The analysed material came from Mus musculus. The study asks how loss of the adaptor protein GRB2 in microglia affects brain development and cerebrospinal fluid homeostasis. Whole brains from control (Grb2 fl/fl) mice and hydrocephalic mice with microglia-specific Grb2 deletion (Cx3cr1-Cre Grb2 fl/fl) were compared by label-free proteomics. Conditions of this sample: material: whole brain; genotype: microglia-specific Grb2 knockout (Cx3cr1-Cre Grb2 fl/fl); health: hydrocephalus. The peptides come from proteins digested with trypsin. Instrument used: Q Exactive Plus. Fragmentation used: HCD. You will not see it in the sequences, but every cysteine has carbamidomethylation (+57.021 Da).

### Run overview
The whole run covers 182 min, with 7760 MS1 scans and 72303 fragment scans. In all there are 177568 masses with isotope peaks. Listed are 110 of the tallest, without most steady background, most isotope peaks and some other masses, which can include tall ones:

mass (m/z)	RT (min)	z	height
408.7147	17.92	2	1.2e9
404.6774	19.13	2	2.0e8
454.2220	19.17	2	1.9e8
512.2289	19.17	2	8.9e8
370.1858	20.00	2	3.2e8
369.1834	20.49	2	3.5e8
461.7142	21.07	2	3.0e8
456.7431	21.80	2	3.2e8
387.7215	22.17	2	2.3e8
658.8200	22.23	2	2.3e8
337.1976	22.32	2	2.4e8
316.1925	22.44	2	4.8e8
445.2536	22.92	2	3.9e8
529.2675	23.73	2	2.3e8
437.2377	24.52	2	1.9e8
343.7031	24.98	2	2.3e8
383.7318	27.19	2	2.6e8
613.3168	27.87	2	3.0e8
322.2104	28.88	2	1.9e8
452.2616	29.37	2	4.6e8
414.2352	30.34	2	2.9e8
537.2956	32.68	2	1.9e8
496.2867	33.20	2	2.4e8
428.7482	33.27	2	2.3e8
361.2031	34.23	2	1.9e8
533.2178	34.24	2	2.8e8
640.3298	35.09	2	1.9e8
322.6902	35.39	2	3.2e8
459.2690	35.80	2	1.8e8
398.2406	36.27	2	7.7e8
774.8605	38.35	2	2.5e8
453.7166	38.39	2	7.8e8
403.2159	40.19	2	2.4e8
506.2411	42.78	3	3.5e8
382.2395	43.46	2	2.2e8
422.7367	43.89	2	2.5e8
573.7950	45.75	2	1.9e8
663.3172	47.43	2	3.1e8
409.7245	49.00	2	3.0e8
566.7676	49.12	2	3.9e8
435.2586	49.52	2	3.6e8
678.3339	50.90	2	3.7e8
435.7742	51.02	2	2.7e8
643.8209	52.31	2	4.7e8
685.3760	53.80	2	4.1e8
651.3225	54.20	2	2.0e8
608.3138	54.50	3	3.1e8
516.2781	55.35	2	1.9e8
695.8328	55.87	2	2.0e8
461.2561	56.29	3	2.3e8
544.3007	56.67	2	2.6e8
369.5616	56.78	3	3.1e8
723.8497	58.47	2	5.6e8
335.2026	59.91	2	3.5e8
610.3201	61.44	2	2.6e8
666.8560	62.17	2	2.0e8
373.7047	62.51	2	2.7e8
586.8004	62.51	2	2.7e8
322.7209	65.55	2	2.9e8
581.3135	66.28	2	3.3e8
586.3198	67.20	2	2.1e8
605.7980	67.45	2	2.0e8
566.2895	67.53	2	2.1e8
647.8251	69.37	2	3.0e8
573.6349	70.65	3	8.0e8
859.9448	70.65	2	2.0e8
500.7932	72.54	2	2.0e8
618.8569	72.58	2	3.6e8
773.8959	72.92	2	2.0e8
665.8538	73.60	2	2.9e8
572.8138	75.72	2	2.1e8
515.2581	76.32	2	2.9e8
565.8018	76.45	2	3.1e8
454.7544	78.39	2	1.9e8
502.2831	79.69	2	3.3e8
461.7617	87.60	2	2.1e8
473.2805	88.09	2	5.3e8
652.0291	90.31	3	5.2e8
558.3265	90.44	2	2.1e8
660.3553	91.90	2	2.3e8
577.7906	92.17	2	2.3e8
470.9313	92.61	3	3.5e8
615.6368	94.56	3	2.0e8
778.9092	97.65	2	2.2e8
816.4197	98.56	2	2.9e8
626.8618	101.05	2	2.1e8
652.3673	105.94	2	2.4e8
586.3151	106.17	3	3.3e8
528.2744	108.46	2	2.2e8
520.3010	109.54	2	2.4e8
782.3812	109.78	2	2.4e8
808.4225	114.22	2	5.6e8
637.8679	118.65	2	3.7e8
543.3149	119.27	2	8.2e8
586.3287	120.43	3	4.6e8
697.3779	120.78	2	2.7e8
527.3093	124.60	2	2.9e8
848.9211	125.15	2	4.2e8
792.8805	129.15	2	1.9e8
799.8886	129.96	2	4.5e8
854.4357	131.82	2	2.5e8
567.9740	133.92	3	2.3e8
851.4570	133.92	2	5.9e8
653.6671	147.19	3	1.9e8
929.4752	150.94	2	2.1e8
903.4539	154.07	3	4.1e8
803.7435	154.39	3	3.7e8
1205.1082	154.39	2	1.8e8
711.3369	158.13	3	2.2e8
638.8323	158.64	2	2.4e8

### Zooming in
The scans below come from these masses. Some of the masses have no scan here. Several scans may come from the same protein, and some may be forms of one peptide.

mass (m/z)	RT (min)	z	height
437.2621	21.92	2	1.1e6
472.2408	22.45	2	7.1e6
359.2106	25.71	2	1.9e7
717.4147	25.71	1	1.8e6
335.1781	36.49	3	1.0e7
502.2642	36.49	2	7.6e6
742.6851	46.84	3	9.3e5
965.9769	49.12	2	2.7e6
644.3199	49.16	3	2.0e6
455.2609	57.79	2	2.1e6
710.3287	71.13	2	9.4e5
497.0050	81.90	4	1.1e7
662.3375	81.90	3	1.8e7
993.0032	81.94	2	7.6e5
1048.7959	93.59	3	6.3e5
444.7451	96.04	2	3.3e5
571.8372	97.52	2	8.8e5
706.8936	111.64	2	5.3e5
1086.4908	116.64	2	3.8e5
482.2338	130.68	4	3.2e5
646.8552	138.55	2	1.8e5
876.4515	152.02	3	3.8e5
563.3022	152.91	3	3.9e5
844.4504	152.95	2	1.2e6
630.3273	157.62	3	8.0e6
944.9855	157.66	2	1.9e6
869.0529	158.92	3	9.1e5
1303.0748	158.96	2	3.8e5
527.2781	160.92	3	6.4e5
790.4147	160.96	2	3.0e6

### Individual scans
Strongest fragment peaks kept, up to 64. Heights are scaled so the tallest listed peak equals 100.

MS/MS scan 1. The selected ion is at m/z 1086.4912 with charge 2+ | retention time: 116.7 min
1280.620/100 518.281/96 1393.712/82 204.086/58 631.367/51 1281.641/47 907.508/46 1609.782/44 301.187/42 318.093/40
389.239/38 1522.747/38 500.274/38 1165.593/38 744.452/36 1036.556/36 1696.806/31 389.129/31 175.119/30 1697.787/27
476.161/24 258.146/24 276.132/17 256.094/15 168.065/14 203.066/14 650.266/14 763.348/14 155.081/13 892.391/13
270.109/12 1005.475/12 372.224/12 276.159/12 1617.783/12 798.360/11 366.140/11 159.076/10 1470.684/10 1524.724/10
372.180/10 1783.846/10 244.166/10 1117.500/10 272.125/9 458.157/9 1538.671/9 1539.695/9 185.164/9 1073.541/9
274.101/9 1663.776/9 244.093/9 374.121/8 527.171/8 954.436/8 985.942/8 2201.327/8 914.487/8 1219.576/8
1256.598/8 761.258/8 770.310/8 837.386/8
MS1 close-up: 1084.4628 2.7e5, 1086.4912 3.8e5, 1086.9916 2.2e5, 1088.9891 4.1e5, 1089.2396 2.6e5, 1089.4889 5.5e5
Sequence: ASDDSSSELDEEYLIELEK 0.99
Source protein: Tetratricopeptide repeat protein 1 (Ttc1, Q91Z38)
Fragment assignments: 159.076 (b2); 203.066 (SD internal); 256.094 (b3-H2O); 258.146 (y2-H2O); 274.101 (b3); 276.159 (y2); 318.093 (SDD internal); 374.121 (DEE internal); 389.129 (b4); 389.239 (y3); 458.157 (b5-H2O); 476.161 (b5); 500.274 (y4-H2O); 518.281 (y4); 631.367 (y5); 744.452 (y6); 761.258 (b8-H2O); 907.508 (y7); 1036.556 (y8); 1165.593 (y9); 1280.620 (y10); 1393.712 (y11); 1522.747 (y12); 1609.782 (y13); 1696.806 (y14); 1783.846 (y15)

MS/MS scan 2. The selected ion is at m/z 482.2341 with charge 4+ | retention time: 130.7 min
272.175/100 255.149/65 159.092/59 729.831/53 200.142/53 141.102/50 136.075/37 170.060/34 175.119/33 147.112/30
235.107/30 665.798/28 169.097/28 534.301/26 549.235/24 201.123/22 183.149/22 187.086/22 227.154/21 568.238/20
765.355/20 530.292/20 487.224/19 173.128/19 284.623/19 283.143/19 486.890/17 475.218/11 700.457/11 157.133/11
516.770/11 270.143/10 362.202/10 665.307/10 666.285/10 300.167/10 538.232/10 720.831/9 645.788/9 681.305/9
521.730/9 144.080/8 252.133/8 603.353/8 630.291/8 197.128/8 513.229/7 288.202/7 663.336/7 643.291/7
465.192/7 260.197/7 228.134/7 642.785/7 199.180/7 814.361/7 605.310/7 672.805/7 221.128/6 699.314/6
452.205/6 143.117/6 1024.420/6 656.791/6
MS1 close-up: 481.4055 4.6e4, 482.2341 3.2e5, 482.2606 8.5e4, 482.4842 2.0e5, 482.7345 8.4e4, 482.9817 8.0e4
Sequence: WLPAPATFPVYDPASGAK plus a calcium ion in place of two protons (+37.947 Da), site not determined 0.90
Source protein: Succinate-semialdehyde dehydrogenase, mitochondrial (Aldh5a1, Q8BWF0)
Fragment assignments: 136.075 (imm(Y)); 147.112 (y1); 159.092 (imm(W)); 201.123 (y2-NH3); 252.133 (PAT-H2O internal); 270.143 (PAT internal); 272.175 (a2); 300.167 (b2); 362.202 (y4); 521.730 (y10 2+); 530.292 (y6); 645.788 (y12 2+); 681.305 (y13 2+); 720.831 (y14-H2O 2+); 729.831 (y14 2+); 765.355 (y15 2+)

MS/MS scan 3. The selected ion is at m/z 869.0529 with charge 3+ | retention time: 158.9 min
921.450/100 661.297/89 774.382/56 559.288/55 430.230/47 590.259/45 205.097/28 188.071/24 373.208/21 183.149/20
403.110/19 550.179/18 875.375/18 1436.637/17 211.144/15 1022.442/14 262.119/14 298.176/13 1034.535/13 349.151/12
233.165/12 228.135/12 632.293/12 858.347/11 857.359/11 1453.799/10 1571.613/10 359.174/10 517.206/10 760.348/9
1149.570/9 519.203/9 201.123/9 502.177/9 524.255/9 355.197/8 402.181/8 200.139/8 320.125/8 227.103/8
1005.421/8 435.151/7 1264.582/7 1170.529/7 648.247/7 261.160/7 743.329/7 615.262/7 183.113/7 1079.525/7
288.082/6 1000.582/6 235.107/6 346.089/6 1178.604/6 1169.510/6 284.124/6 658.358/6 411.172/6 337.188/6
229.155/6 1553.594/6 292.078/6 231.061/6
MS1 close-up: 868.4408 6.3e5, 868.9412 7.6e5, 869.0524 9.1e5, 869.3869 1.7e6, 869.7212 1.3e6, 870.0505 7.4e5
Sequence: QVMCLQDFFGDDDIFIACGPEK 0.99
Source protein: Serine/threonine-protein kinase DCLK1 (Dclk1, Q9JLM8)
Fragment assignments: 200.139 (a2); 205.097 (FG internal); 227.103 (PE internal); 228.135 (b2); 231.061 (DD internal); 233.165 (IF-CO internal); 261.160 (IF internal); 284.124 (GPE internal); 288.082 (GDD internal); 292.078 (MC internal); 320.125 (FGD internal); 346.089 (DDD internal); 355.197 (y3-H2O); 359.174 (b3); 373.208 (y3); 402.181 (CLQ internal); 403.110 (GDDD internal); 430.230 (y4); 435.151 (FGDD internal); 502.177 (b4-NH3); 517.206 (CLQD internal); 519.203 (b4); 590.259 (y5); 615.262 (b5-NH3); 632.293 (b5); 661.297 (y6); 743.329 (b6-NH3); 760.348 (b6); 774.382 (y7); 857.359 (b7-H2O); 858.347 (b7-NH3); 875.375 (b7); 921.450 (y8); 1005.421 (b8-NH3); 1022.442 (b8); 1034.535 (y9); 1149.570 (y10); 1169.510 (b9); 1264.582 (y11); 1436.637 (y13); 1553.594 (b13-H2O); 1571.613 (b13)

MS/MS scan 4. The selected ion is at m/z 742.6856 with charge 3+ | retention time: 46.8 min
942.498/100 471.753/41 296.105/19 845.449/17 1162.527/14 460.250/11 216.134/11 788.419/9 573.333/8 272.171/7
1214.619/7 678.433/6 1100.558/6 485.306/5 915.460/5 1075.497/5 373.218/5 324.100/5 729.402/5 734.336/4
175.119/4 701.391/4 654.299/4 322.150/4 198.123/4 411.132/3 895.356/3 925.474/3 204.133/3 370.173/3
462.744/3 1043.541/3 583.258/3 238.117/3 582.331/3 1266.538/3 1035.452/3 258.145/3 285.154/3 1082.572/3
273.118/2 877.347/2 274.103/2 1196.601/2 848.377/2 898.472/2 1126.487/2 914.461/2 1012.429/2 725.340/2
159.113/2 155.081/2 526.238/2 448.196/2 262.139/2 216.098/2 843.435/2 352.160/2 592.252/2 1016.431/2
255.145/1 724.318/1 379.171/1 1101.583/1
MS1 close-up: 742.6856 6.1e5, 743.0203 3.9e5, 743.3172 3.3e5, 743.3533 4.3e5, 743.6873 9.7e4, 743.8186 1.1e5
Sequence: SKS[+79.9663]PASTSSVNGTPGSQLSTPR 0.55; SKSPAS[+79.9663]TSSVNGTPGSQLSTPR 0.15; SKSPAST[+79.9663]SSVNGTPGSQLSTPR 0.10; SKSPASTS[+79.9663]SVNGTPGSQLSTPR 0.10
Source protein: Serine/threonine-protein kinase DCLK1 (Dclk1, Q9JLM8)
Fragment assignments for the leading candidate: 155.081 (PG internal); 175.119 (y1); 198.123 (b2-H2O); 216.098 (SQ internal); 216.134 (b2); 255.145 (y2-NH3); 272.171 (y2); 273.118 (NGT internal); 285.154 (b3-H3PO4); 370.173 (NGTP internal); 373.218 (y3); 460.250 (y4); 462.744 (y9-H2O 2+); 471.753 (y9 2+); 573.333 (y5); 592.252 (b12 2+); 701.391 (y6); 788.419 (y7); 845.449 (y8); 895.356 (b9-H2O); 914.461 (b10-H3PO4); 925.474 (y9-NH3); 942.498 (y9); 1012.429 (b10); 1043.541 (y10); 1100.558 (y11); 1196.601 (y12-H2O); 1214.619 (y12); 1266.538 (b13-H2O)

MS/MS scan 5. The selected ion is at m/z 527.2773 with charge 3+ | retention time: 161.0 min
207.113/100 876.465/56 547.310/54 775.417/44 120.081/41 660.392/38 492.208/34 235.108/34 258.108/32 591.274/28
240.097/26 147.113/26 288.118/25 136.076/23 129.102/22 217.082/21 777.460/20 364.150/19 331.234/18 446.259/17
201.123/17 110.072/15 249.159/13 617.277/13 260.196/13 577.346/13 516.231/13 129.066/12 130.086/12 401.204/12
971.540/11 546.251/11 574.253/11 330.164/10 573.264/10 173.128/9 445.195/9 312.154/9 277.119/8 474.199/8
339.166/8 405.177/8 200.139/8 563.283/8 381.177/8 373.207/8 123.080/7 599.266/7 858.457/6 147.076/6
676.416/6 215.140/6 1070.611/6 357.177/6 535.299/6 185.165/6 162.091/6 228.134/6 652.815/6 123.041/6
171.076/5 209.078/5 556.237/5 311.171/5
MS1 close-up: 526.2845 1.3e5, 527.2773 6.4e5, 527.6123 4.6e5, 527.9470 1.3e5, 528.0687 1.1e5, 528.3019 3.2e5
Sequence: SFEQVLTDITDAIK 0.99
Source protein: Serine/threonine-protein kinase DCLK1 (Dclk1, Q9JLM8)
Fragment assignments: 120.081 (imm(F)); 129.102 (y1-H2O); 130.086 (y1-NH3); 147.113 (y1); 200.139 (QV-CO internal); 207.113 (a2); 215.140 (LT internal); 217.082 (TD internal); 228.134 (QV internal); 235.108 (b2); 240.097 (EQ-H2O internal); 258.108 (EQ internal); 260.196 (y2); 277.119 (FE internal); 288.118 (TDA internal); 312.154 (LTD-H2O internal); 330.164 (LTD internal); 331.234 (y3); 339.166 (EQV-H2O internal); 357.177 (EQV internal); 364.150 (b3); 401.204 (ITDA internal); 405.177 (FEQ internal); 445.195 (DITD internal); 446.259 (y4); 474.199 (b4-H2O); 492.208 (b4); 547.310 (y5); 563.283 (a5); 573.264 (b5-H2O); 574.253 (b5-NH3); 591.274 (b5); 660.392 (y6); 775.417 (y7); 858.457 (y8-H2O); 876.465 (y8); 971.540 (y9-H2O); 1070.611 (y10-H2O)

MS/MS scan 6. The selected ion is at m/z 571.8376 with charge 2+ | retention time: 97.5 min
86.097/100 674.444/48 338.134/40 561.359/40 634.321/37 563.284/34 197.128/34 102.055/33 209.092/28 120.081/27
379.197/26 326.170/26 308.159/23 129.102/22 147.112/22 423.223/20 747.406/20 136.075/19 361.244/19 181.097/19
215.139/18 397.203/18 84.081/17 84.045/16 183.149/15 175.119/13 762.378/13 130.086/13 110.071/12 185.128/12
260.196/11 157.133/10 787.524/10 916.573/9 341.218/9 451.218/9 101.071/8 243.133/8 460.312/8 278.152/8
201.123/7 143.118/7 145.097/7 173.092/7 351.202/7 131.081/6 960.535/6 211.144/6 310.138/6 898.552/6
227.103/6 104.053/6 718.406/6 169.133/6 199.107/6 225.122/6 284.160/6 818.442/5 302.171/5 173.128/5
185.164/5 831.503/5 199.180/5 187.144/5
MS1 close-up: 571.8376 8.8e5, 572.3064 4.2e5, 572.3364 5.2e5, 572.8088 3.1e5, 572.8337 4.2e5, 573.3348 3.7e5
Sequence: EPEIITVTLK 0.99
Source protein: Afadin (Afdn, Q9QZQ1)
Fragment assignments: 84.045 (imm(E-H2O)); 84.081 (imm(K-NH3)); 86.097 (imm(L/I)); 102.055 (a1); 129.102 (y1-H2O); 130.086 (y1-NH3); 147.112 (y1); 199.107 (a2); 209.092 (b2-H2O); 227.103 (b2); 260.196 (y2); 284.160 (TVT-H2O internal); 302.171 (TVT internal); 338.134 (b3-H2O); 361.244 (y3); 451.218 (b4-H2O); 460.312 (y4); 561.359 (y5); 674.444 (y6); 787.524 (y7); 898.552 (y8-H2O); 916.573 (y8)

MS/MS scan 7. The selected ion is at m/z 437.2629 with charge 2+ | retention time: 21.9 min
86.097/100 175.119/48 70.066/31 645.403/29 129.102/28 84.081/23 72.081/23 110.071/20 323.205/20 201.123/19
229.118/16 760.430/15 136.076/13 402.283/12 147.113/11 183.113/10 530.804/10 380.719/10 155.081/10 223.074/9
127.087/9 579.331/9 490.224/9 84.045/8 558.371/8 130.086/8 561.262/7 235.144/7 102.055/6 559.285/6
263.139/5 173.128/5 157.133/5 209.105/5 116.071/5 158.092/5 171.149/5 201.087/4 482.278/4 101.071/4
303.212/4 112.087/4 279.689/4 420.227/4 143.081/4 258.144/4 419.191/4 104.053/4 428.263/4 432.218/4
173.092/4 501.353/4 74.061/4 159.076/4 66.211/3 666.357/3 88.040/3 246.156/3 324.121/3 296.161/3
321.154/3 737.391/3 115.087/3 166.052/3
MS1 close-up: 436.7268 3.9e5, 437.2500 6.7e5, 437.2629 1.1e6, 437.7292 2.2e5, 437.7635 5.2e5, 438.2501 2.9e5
Sequence: LDSGVVKR 0.99
Source protein: Serine/threonine-protein kinase DCLK1 (Dclk1, Q9JLM8) (or a close relative)
Fragment assignments: 72.081 (imm(V)); 84.081 (imm(K-NH3)); 86.097 (imm(L/I)); 88.040 (imm(D)); 112.087 (imm(R-NH3)); 158.092 (y1-NH3); 175.119 (y1); 201.123 (a2); 229.118 (b2); 279.689 (y5 2+); 303.212 (y2); 323.205 (y6 2+); 380.719 (y7 2+); 402.283 (y3); 501.353 (y4); 558.371 (y5); 645.403 (y6); 760.430 (y7)

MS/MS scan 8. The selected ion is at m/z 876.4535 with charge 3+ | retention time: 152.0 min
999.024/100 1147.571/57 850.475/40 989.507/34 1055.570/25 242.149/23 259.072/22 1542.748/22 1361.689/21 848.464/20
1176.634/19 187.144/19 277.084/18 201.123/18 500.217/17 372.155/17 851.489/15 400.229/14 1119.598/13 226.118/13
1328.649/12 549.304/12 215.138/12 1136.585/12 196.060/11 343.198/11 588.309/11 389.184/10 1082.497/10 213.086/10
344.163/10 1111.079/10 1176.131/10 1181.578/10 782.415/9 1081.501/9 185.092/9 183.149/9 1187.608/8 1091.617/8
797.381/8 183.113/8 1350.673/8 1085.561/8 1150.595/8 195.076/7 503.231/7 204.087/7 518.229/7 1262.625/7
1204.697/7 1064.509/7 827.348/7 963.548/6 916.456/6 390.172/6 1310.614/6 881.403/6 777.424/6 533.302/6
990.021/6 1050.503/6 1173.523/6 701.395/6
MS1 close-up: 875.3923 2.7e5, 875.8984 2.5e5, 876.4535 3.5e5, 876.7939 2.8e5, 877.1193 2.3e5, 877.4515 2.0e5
Sequence: EM[+15.9949]IQLPGTRPILDPSDFLGLQDR 0.90
Source protein: NADPH:adrenodoxin oxidoreductase, mitochondrial (Fdxr, Q61578)
Fragment assignments: 185.092 (PS internal); 213.086 (b2-CH4SO); 242.149 (IQ internal); 259.072 (b2-H2O); 277.084 (b2); 372.155 (b3-H2O); 389.184 (M[+15.9949]IQ internal); 390.172 (b3); 500.217 (b4-H2O); 518.229 (b4); 588.309 (y5); 701.395 (y6); 848.464 (y7); 990.021 (y18-H2O 2+); 999.024 (y18 2+); 1055.570 (y19 2+); 1111.079 (y20-NH3 2+); 1119.598 (y20 2+); 1147.571 (y10); 1176.131 (y21 2+); 1176.634 (y21 2+ 13C)

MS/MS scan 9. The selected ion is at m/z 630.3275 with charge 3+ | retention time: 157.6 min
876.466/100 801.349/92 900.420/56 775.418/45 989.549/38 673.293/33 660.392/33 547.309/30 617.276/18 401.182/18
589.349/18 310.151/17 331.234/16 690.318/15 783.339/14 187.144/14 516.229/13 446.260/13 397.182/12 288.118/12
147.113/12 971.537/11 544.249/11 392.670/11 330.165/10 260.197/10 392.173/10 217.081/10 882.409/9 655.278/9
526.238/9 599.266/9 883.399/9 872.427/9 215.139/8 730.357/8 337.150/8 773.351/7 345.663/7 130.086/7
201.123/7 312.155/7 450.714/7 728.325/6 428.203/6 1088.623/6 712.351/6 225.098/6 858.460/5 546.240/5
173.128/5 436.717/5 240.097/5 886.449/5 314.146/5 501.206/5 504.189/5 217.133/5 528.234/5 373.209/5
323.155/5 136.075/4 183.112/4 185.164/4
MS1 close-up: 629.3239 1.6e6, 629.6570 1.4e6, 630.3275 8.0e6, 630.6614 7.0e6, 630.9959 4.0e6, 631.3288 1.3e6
Against scan 5, this peptide measures about 309.15 Da heavier. Recurring here: that scan's y1, y2, y3, y4, y5, y6, y7 and y8. Shifted by that mass: that scan's b2 to 544.249 (b5 here), b3 to 673.293 (b6 here), b4 to 801.349 (b7 here), b5 to 900.420 (b8 here).
Sequence: TAHSFEQVLTDITDAIK 0.99
Source protein: Serine/threonine-protein kinase DCLK1 (Dclk1, Q9JLM8)
Fragment assignments: 130.086 (y1-NH3); 147.113 (y1); 187.144 (LT-CO internal); 215.139 (LT internal); 217.081 (TD internal); 225.098 (HS internal); 260.197 (y2); 288.118 (TDA internal); 310.151 (b3); 312.155 (LTD-H2O internal); 330.165 (LTD internal); 331.234 (y3); 337.150 (b6 2+); 392.173 (b7-H2O 2+); 392.670 (b7-NH3 2+); 397.182 (b4); 401.182 (b7 2+); 446.260 (y4); 450.714 (b8 2+); 501.206 (HSFE internal); 526.238 (b5-H2O); 544.249 (b5); 547.309 (y5); 655.278 (b6-H2O); 660.392 (y6); 673.293 (b6); 773.351 (a7); 775.418 (y7); 783.339 (b7-H2O); 801.349 (b7); 858.460 (y8-H2O); 872.427 (a8); 876.466 (y8); 882.409 (b8-H2O); 883.399 (b8-NH3); 900.420 (b8); 971.537 (y9-H2O); 989.549 (y9); 1088.623 (y10)

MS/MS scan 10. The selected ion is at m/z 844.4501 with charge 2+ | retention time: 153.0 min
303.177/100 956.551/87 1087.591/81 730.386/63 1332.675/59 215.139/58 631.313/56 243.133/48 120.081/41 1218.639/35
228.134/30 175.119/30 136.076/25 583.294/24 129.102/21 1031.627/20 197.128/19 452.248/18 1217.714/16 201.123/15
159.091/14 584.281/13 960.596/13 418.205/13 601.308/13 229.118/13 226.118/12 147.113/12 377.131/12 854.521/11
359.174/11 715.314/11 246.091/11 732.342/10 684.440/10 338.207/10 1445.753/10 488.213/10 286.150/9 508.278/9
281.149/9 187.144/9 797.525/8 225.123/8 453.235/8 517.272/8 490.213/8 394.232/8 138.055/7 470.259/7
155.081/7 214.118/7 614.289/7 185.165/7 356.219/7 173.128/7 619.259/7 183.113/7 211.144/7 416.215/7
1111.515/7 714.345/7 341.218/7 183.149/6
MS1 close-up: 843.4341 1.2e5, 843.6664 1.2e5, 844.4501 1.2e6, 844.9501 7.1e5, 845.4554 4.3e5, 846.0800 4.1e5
Sequence: ELINMMLLVNVDQR 0.99
Source protein: Serine/threonine-protein kinase DCLK1 (Dclk1, Q9JLM8)
Fragment assignments: 175.119 (y1); 214.118 (VN internal); 215.139 (a2); 225.123 (b2-H2O); 228.134 (IN internal); 243.133 (b2); 246.091 (NM internal); 286.150 (y2-NH3); 303.177 (y2); 338.207 (b3-H2O); 341.218 (LIN internal); 356.219 (b3); 359.174 (INM internal); 377.131 (NMM internal); 418.205 (y3); 452.248 (b4-H2O); 453.235 (b4-NH3); 470.259 (b4); 490.213 (INMM internal); 517.272 (y4); 583.294 (b5-H2O); 584.281 (b5-NH3); 601.308 (b5); 614.289 (y5-NH3); 631.313 (y5); 715.314 (b6-NH3); 730.386 (y6); 732.342 (b6); 956.551 (y8); 1087.591 (y9); 1218.639 (y10); 1332.675 (y11); 1445.753 (y12)

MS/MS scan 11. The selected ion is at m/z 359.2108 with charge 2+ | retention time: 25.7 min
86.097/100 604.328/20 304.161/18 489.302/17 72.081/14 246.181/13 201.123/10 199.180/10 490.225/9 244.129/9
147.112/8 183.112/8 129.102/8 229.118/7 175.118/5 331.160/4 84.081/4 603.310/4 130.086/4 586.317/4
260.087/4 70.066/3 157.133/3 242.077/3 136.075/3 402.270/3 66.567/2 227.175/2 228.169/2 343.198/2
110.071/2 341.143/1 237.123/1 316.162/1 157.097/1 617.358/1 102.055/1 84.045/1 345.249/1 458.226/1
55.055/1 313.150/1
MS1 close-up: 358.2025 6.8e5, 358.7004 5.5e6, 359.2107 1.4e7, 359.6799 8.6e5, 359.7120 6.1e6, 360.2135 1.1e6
Relative to scan 7, this peptide measures about 156.10 Da lighter. Shared peaks include scan 7's b2. Moved by the same mass: that scan's y2 to 147.112 (y1 here), y3 to 246.181 (y2 here), y4 to 345.249 (y3 here), y5 to 402.270 (y4 here), y6 to 489.302 (y5 here).
Sequence: LDSGVVK 0.99
Source protein: Serine/threonine-protein kinase DCLK1 (Dclk1, Q9JLM8) (or a close relative)
Fragment assignments: 72.081 (imm(V)); 84.081 (imm(K-NH3)); 86.097 (imm(L/I)); 129.102 (y1-H2O); 130.086 (y1-NH3); 147.112 (y1); 157.097 (GV internal); 201.123 (a2); 228.169 (y2-H2O); 229.118 (b2); 242.077 (DSG-H2O internal); 244.129 (SGV internal); 246.181 (y2); 260.087 (DSG internal); 343.198 (SGVV internal); 345.249 (y3); 402.270 (y4); 489.302 (y5); 586.317 (y6-H2O); 604.328 (y6)

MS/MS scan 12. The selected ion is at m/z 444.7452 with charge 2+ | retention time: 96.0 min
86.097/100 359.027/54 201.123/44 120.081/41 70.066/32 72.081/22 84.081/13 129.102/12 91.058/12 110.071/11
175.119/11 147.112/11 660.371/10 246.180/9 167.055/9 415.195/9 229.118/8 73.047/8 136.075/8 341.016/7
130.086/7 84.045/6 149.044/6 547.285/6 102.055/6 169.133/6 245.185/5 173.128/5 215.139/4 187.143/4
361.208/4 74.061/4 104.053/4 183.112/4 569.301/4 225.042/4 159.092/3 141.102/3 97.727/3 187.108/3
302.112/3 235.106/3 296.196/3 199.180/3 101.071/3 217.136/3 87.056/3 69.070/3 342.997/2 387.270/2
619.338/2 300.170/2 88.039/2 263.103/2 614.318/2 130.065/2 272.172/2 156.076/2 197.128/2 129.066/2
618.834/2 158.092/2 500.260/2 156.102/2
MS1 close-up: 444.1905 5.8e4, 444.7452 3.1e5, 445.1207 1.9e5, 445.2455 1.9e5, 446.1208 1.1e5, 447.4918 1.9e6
Sequence: DILWDVK 0.99
Source protein: Probable leucine--tRNA ligase, mitochondrial (Lars2, Q8VDC0)
Fragment assignments: 72.081 (imm(V)); 84.081 (imm(K-NH3)); 86.097 (imm(L/I)); 88.039 (a1); 129.102 (y1-H2O); 130.086 (y1-NH3); 147.112 (y1); 159.092 (imm(W)); 201.123 (a2); 229.118 (b2); 246.180 (y2); 361.208 (y3); 415.195 (LWD internal); 547.285 (y4); 660.371 (y5)

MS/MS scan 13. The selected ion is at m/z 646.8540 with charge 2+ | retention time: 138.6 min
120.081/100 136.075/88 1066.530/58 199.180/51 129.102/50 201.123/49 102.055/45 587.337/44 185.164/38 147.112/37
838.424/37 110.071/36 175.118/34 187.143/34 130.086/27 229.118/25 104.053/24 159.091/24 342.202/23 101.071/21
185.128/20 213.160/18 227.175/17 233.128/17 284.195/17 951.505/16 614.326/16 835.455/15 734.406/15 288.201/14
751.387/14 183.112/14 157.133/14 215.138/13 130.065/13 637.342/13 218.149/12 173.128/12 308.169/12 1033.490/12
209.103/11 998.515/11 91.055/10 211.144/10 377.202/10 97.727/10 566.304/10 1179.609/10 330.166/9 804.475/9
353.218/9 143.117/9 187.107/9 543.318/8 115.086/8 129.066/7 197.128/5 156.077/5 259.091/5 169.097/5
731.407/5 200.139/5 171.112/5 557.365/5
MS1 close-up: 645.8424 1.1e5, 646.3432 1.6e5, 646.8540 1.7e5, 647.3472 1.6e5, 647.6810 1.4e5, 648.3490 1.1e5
Sequence: ILDLSNAFLMR 0.99
Source protein: Mitochondrial intermediate peptidase (Mipep, A6H611)
Fragment assignments: 104.053 (imm(M)); 120.081 (imm(F)); 175.118 (y1); 199.180 (a2); 227.175 (b2); 342.202 (b3); 566.304 (y4); 637.342 (y5); 751.387 (y6); 838.424 (y7); 951.505 (y8); 1066.530 (y9); 1179.609 (y10)

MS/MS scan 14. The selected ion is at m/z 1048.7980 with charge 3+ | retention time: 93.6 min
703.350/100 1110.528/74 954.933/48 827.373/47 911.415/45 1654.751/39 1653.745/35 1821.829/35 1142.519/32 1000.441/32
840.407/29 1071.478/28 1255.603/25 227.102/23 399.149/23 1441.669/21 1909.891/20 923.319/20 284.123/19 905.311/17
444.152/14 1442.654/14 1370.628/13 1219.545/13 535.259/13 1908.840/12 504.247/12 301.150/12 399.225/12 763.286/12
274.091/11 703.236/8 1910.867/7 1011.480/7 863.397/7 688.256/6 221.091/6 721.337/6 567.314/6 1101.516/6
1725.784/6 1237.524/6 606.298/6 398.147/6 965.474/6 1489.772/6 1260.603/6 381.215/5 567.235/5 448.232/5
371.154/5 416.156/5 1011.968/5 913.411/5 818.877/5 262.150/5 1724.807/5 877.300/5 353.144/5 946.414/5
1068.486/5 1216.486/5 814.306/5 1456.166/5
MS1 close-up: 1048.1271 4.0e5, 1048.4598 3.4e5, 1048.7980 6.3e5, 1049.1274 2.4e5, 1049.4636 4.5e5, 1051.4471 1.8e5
Sequence: GYDSGPEGCPTISPAPDADLAACHPASWSR with an M+2 precursor 0.99
Source protein: Proline rich 36 (Prr36, E9PV26)
Fragment assignments: 221.091 (b2); 227.102 (PE internal); 262.150 (y2); 284.123 (GPE internal); 371.154 (SGPE internal); 399.149 (PDAD internal); 399.225 (PTIS internal); 416.156 (GCPT internal); 444.152 (PEGC internal); 448.232 (y3); 535.259 (y4); 567.314 (PTISPA internal); 606.298 (y5); 688.256 (b7-H2O); 703.350 (y6); 721.337 (y13 2+); 763.286 (b8); 818.877 (y15-NH3 2+); 827.373 (y15 2+); 840.407 (y7); 905.311 (b9-H2O); 911.415 (y17 2+); 923.319 (b9); 946.414 (y18-NH3 2+); 954.933 (y18 2+); 1000.441 (y8); 1011.480 (y19 2+); 1071.478 (y9); 1101.516 (y21-H2O 2+); 1110.528 (y21 2+); 1142.519 (y10); 1216.486 (b12-H2O); 1255.603 (y11); 1370.628 (y12); 1441.669 (y13); 1653.745 (y15); 1654.751 (y15 13C); 1724.807 (y16); 1821.829 (y17); 1908.840 (y18)

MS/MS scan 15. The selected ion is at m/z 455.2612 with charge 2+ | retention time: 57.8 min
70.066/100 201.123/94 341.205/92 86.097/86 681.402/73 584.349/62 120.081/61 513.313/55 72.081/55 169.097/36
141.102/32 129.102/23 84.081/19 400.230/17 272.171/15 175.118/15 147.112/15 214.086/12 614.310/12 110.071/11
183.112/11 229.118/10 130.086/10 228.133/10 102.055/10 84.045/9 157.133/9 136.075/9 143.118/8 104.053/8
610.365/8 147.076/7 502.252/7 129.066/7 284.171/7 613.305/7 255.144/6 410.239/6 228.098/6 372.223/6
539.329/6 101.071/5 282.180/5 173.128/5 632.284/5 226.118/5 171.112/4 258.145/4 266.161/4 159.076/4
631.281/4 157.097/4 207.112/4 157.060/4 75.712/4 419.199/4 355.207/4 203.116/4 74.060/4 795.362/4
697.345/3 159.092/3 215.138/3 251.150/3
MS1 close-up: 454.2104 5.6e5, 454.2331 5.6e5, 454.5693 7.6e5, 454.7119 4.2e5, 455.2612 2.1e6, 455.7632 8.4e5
Sequence: DLPAIQPR 0.99
Source protein: Pyridoxal phosphate homeostasis protein (Plpbp, Q9Z2Y8)
Fragment assignments: 70.066 (imm(P)); 84.045 (imm(Q-NH3)); 86.097 (imm(L/I)); 101.071 (imm(Q)); 141.102 (PA-CO internal); 169.097 (PA internal); 175.118 (y1); 201.123 (a2); 226.118 (QP internal); 229.118 (b2); 255.144 (y2-NH3); 272.171 (y2); 282.180 (LPA internal); 341.205 (y6 2+); 400.230 (y3); 410.239 (PAIQ internal); 513.313 (y4); 584.349 (y5); 681.402 (y6)

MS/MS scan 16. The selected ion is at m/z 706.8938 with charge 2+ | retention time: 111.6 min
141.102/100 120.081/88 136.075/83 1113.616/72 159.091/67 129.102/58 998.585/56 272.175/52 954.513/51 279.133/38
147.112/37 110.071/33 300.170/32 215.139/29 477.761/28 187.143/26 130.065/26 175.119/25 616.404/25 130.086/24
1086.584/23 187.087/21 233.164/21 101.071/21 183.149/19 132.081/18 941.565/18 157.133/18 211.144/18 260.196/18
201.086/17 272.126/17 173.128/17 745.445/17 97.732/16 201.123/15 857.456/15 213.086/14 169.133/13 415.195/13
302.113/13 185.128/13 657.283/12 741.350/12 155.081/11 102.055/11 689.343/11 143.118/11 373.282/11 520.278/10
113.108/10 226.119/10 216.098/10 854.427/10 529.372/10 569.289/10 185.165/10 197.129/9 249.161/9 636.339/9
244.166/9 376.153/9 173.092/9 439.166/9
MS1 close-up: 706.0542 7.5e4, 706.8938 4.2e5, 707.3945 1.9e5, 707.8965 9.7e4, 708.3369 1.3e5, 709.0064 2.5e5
Sequence: IWDGPVESGVLLK 0.99
Source protein: CUB and Sushi multiple domains 2 (Csmd2, V9GX34)
Fragment assignments: 102.055 (imm(E)); 129.102 (y1-H2O); 130.086 (y1-NH3); 147.112 (y1); 159.091 (imm(W)); 260.196 (y2); 272.175 (a2); 300.170 (b2); 373.282 (y3); 415.195 (b3); 529.372 (y5); 569.289 (PVESGV internal); 616.404 (y6); 745.445 (y7); 941.565 (y9); 998.585 (y10); 1113.616 (y11)

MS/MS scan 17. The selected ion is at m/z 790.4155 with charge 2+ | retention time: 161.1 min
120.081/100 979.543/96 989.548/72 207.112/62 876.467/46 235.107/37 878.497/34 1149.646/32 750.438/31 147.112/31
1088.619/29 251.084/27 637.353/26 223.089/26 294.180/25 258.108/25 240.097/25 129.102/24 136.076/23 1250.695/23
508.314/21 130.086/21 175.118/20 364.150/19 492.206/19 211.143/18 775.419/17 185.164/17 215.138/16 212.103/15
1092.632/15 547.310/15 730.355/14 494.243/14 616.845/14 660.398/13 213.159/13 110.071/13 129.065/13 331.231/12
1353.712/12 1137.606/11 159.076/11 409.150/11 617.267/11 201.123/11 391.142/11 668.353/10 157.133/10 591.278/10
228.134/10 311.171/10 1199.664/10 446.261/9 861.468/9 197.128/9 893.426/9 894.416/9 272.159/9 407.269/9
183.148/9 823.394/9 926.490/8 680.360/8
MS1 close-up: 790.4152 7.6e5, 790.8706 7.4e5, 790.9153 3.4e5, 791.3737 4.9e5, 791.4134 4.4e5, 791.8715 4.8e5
The same neutral mass as scan 5, at another charge and at about the same time. Recurring here: scan 5's b5, y1, y3, y4, y5, y6, y7 and y8.
Sequence: SFEQVLTDITDAIK 0.99
Source protein: Serine/threonine-protein kinase DCLK1 (Dclk1, Q9JLM8)
Fragment assignments: 120.081 (imm(F)); 129.102 (y1-H2O); 130.086 (y1-NH3); 147.112 (y1); 207.112 (a2); 235.107 (b2); 331.231 (y3); 364.150 (b3); 446.261 (y4); 492.206 (b4); 547.310 (y5); 591.278 (b5); 660.398 (y6); 775.419 (y7); 876.467 (y8); 989.548 (y9); 1088.619 (y10); 1199.664 (y11-NH3)

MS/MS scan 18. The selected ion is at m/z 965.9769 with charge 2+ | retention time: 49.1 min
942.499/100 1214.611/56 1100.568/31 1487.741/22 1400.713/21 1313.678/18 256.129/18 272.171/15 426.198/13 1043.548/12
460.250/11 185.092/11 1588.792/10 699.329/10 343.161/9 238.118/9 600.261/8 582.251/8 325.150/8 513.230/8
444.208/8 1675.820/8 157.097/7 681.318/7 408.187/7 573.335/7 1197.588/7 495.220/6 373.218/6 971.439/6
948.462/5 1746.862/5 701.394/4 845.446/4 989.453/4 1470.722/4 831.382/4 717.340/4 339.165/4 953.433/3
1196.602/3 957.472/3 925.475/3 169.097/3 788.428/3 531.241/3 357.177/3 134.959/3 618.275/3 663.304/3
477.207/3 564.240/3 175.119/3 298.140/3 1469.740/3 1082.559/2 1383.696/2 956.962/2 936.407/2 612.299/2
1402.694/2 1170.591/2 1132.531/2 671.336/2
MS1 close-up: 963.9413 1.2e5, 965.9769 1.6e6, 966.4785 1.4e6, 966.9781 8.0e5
Sequence: SPASTSSVNGTPGSQLSTPR 0.99
Source protein: Serine/threonine-protein kinase DCLK1 (Dclk1, Q9JLM8)
Fragment assignments: 157.097 (a2); 169.097 (PA internal); 175.119 (y1); 185.092 (b2); 238.118 (b3-H2O); 256.129 (b3); 272.171 (y2); 325.150 (b4-H2O); 343.161 (b4); 357.177 (PAST internal); 373.218 (y3); 426.198 (b5-H2O); 444.208 (b5); 460.250 (y4); 513.230 (b6-H2O); 531.241 (b6); 573.335 (y5); 600.261 (b7-H2O); 618.275 (b7); 699.329 (b8-H2O); 701.394 (y6); 717.340 (b8); 788.428 (y7); 831.382 (b9); 845.446 (y8); 925.475 (y9-NH3); 942.499 (y9); 956.962 (precursor-H2O 2+); 957.472 (precursor-H2O 2+ 13C); 971.439 (b11-H2O); 989.453 (b11); 1043.548 (y10); 1082.559 (y11-H2O); 1100.568 (y11); 1196.602 (y12-H2O); 1197.588 (y12-NH3); 1214.611 (y12); 1313.678 (y13); 1383.696 (y14-NH3); 1400.713 (y14); 1469.740 (y15-H2O); 1470.722 (y15-NH3); 1487.741 (y15); 1588.792 (y16); 1675.820 (y17); 1746.862 (y18)

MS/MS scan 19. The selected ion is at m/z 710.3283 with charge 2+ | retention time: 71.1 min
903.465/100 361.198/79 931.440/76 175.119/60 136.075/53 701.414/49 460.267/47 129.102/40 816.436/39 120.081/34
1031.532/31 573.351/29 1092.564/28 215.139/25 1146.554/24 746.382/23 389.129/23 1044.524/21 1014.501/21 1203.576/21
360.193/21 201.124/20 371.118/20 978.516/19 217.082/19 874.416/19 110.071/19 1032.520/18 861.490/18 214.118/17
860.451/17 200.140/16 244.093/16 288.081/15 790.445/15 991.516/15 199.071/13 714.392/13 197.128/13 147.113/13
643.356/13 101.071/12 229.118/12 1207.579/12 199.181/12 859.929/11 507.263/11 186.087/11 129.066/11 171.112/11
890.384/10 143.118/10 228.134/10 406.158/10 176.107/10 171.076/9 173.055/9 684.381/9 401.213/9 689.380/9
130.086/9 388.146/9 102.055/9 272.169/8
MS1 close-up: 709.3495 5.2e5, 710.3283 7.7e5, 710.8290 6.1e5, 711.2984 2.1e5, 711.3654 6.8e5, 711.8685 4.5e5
Sequence: TSATQCSSVPEPR 0.30
Source protein: CUB and Sushi multiple domains 2 (Csmd2, V9GX34), if the peptide is right
Fragment assignments: 101.071 (imm(Q)); 102.055 (imm(E)); 171.076 (b2-H2O); 175.119 (y1); 272.169 (y2); 401.213 (y3); 684.381 (y6); 931.440 (y8)

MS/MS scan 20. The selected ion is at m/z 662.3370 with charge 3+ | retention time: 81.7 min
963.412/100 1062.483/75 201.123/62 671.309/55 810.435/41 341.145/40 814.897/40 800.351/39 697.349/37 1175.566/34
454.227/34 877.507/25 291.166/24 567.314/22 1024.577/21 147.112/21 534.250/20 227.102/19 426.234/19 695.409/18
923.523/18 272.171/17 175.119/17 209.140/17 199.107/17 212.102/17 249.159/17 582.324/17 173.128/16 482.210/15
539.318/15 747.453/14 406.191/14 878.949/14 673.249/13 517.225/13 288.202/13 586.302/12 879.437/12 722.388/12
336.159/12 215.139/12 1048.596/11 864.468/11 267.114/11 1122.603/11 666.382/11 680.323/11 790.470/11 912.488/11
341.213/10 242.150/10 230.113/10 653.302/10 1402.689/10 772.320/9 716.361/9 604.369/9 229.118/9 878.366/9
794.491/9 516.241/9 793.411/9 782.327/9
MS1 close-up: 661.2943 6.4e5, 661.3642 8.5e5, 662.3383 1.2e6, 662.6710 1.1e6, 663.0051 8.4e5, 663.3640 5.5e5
Sequence: DIKPENLLVYEHQDGSK 0.99
Source protein: Serine/threonine-protein kinase DCLK1 (Dclk1, Q9JLM8)
Fragment assignments: 147.112 (y1); 199.107 (PE-CO internal); 201.123 (a2); 227.102 (PE internal); 229.118 (b2); 291.166 (y3); 336.159 (y6 2+); 341.145 (PEN internal); 406.191 (y4); 454.227 (PENL internal); 482.210 (y8 2+); 516.241 (y5-H2O); 517.225 (y5-NH3); 534.250 (y5); 567.314 (PENLL internal); 586.302 (y15 3+); 653.302 (y6-H2O); 666.382 (PENLLV internal); 671.309 (y6); 680.323 (b6-NH3); 697.349 (b6); 793.411 (b7-NH3); 800.351 (y7); 810.435 (b7); 814.897 (y14 2+); 878.949 (y15 2+); 923.523 (b8); 963.412 (y8); 1062.483 (y9); 1175.566 (y10); 1402.689 (y12)

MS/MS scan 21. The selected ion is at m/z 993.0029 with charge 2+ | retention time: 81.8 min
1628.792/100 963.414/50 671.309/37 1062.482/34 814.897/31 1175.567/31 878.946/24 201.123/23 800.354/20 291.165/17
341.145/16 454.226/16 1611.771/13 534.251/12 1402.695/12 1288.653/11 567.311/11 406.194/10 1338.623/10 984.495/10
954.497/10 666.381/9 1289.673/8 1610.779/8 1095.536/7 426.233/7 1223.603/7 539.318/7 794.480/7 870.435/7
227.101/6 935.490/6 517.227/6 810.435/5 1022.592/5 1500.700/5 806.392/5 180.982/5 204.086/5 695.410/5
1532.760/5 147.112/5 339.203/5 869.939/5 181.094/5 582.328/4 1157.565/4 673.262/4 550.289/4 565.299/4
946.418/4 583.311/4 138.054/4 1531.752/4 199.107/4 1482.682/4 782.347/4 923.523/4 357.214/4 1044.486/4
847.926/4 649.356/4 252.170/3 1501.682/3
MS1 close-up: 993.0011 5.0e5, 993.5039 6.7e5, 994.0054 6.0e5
Same neutral mass as scan 20, at another charge and at about the same time. The peaks in common include scan 20's y6, y7, y8, y9, y10, y12, y14 2+ and y15 2+.
Sequence: DIKPENLLVYEHQDGSK 0.99
Source protein: Serine/threonine-protein kinase DCLK1 (Dclk1, Q9JLM8)
Fragment assignments: 147.112 (y1); 199.107 (PE-CO internal); 201.123 (a2); 227.101 (PE internal); 291.165 (y3); 339.203 (b3-H2O); 341.145 (PEN internal); 357.214 (b3); 406.194 (y4); 454.226 (PENL internal); 517.227 (y5-NH3); 534.251 (y5); 565.299 (b5-H2O); 567.311 (PENLL internal); 583.311 (b5); 666.381 (PENLLV internal); 671.309 (y6); 782.347 (y7-H2O); 800.354 (y7); 806.392 (y14-NH3 2+); 810.435 (b7); 814.897 (y14 2+); 847.926 (b14 2+); 869.939 (y15-H2O 2+); 870.435 (y15-NH3 2+); 878.946 (y15 2+); 923.523 (b8); 935.490 (y16 2+); 963.414 (y8); 984.495 (precursor-NH3 2+); 1022.592 (b9); 1044.486 (y9-H2O); 1062.482 (y9); 1157.565 (y10-H2O); 1175.567 (y10); 1288.653 (y11); 1402.695 (y12); 1531.752 (y13); 1532.760 (y13 13C); 1610.779 (y14-H2O); 1611.771 (y14-NH3); 1628.792 (y14)

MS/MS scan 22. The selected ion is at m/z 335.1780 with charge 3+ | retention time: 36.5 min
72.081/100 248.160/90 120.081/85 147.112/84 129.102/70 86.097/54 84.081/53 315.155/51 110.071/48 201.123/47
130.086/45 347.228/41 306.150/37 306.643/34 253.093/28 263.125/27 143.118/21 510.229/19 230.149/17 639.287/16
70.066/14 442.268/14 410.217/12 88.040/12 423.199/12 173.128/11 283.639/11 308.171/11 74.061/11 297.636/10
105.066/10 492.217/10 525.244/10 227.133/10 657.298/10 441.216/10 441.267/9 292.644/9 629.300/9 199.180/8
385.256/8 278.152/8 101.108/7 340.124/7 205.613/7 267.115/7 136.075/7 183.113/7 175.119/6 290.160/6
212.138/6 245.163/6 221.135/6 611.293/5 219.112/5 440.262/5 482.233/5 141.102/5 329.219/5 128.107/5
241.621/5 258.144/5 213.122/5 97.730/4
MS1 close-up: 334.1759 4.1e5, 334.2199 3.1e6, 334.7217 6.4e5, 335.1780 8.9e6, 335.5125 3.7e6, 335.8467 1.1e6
Sequence: GIHDSFVTK 0.99
Source protein: Succinate-semialdehyde dehydrogenase, mitochondrial (Aldh5a1, Q8BWF0)
Fragment assignments: 72.081 (imm(V)); 74.061 (y1 2+); 84.081 (imm(K-NH3)); 86.097 (imm(L/I)); 88.040 (imm(D)); 101.108 (imm(K)); 110.071 (imm(H)); 120.081 (imm(F)); 129.102 (y1-H2O); 130.086 (y1-NH3); 143.118 (a2); 147.112 (y1); 173.128 (VT-CO internal); 183.113 (VT-H2O internal); 201.123 (VT internal); 230.149 (y2-H2O); 248.160 (y2); 253.093 (HD internal); 290.160 (b3-H2O); 308.171 (b3); 329.219 (y3-H2O); 340.124 (HDS internal); 347.228 (y3); 423.199 (b4); 482.233 (a5); 492.217 (b5-H2O); 510.229 (b5); 629.300 (a6); 639.287 (b6-H2O); 657.298 (b6)

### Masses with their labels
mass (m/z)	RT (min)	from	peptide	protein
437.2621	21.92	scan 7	LDSGVVKR	Dclk1 (or a close relative)
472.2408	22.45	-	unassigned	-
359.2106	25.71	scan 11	LDSGVVK	Dclk1 (or a close relative)
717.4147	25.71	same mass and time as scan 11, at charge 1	LDSGVVK	Dclk1 (or a close relative)
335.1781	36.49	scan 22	GIHDSFVTK	Aldh5a1
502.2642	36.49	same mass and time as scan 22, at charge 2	GIHDSFVTK	Aldh5a1
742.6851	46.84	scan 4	SKS[+79.9663]PASTSSVNGTPGSQLSTPR (site uncertain)	Dclk1
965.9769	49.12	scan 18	SPASTSSVNGTPGSQLSTPR	Dclk1
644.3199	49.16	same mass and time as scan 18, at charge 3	SPASTSSVNGTPGSQLSTPR	Dclk1
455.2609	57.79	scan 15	DLPAIQPR	Plpbp
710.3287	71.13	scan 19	TSATQCSSVPEPR (only a guess)	Csmd2, if the peptide is right
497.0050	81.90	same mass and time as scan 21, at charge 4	DIKPENLLVYEHQDGSK	Dclk1
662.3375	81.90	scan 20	DIKPENLLVYEHQDGSK	Dclk1
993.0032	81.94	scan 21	DIKPENLLVYEHQDGSK	Dclk1
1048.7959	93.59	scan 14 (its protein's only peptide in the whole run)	GYDSGPEGCPTISPAPDADLAACHPASWSR with an M+2 precursor	Prr36 (rests on one peptide)
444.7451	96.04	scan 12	DILWDVK	Lars2
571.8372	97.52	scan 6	EPEIITVTLK	Afdn
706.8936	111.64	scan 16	IWDGPVESGVLLK	Csmd2
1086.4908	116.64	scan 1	ASDDSSSELDEEYLIELEK	Ttc1
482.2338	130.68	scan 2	WLPAPATFPVYDPASGAK with a calcium ion in place of two protons (+37.947 Da) (unlocalised)	Aldh5a1
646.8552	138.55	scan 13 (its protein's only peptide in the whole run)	ILDLSNAFLMR	Mipep (rests on one peptide)
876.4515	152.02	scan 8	EM[+15.9949]IQLPGTRPILDPSDFLGLQDR	Fdxr
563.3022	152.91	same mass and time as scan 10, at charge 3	ELINMMLLVNVDQR	Dclk1
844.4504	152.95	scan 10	ELINMMLLVNVDQR	Dclk1
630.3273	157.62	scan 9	TAHSFEQVLTDITDAIK	Dclk1
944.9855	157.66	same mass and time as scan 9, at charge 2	TAHSFEQVLTDITDAIK	Dclk1
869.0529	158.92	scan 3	QVMCLQDFFGDDDIFIACGPEK	Dclk1
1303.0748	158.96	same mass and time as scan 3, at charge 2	QVMCLQDFFGDDDIFIACGPEK	Dclk1
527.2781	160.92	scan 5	SFEQVLTDITDAIK	Dclk1
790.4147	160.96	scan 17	SFEQVLTDITDAIK	Dclk1

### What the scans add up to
- Scans 2 and 22: 2 peptides of Succinate-semialdehyde dehydrogenase, mitochondrial (Aldh5a1, Q8BWF0). These scans cover residues 57-74 and 339-347 of its 523 residues.
- Scans 3, 4, 5, 7, 9, 10, 11, 17, 18, 20 and 21: 9 peptides of Serine/threonine-protein kinase DCLK1 (Dclk1, Q9JLM8). These scans cover residues 209-233, 241-262, 305-326, 527-543 and 638-651 of its 756 residues. 2 of the peptides could also come from a close relative.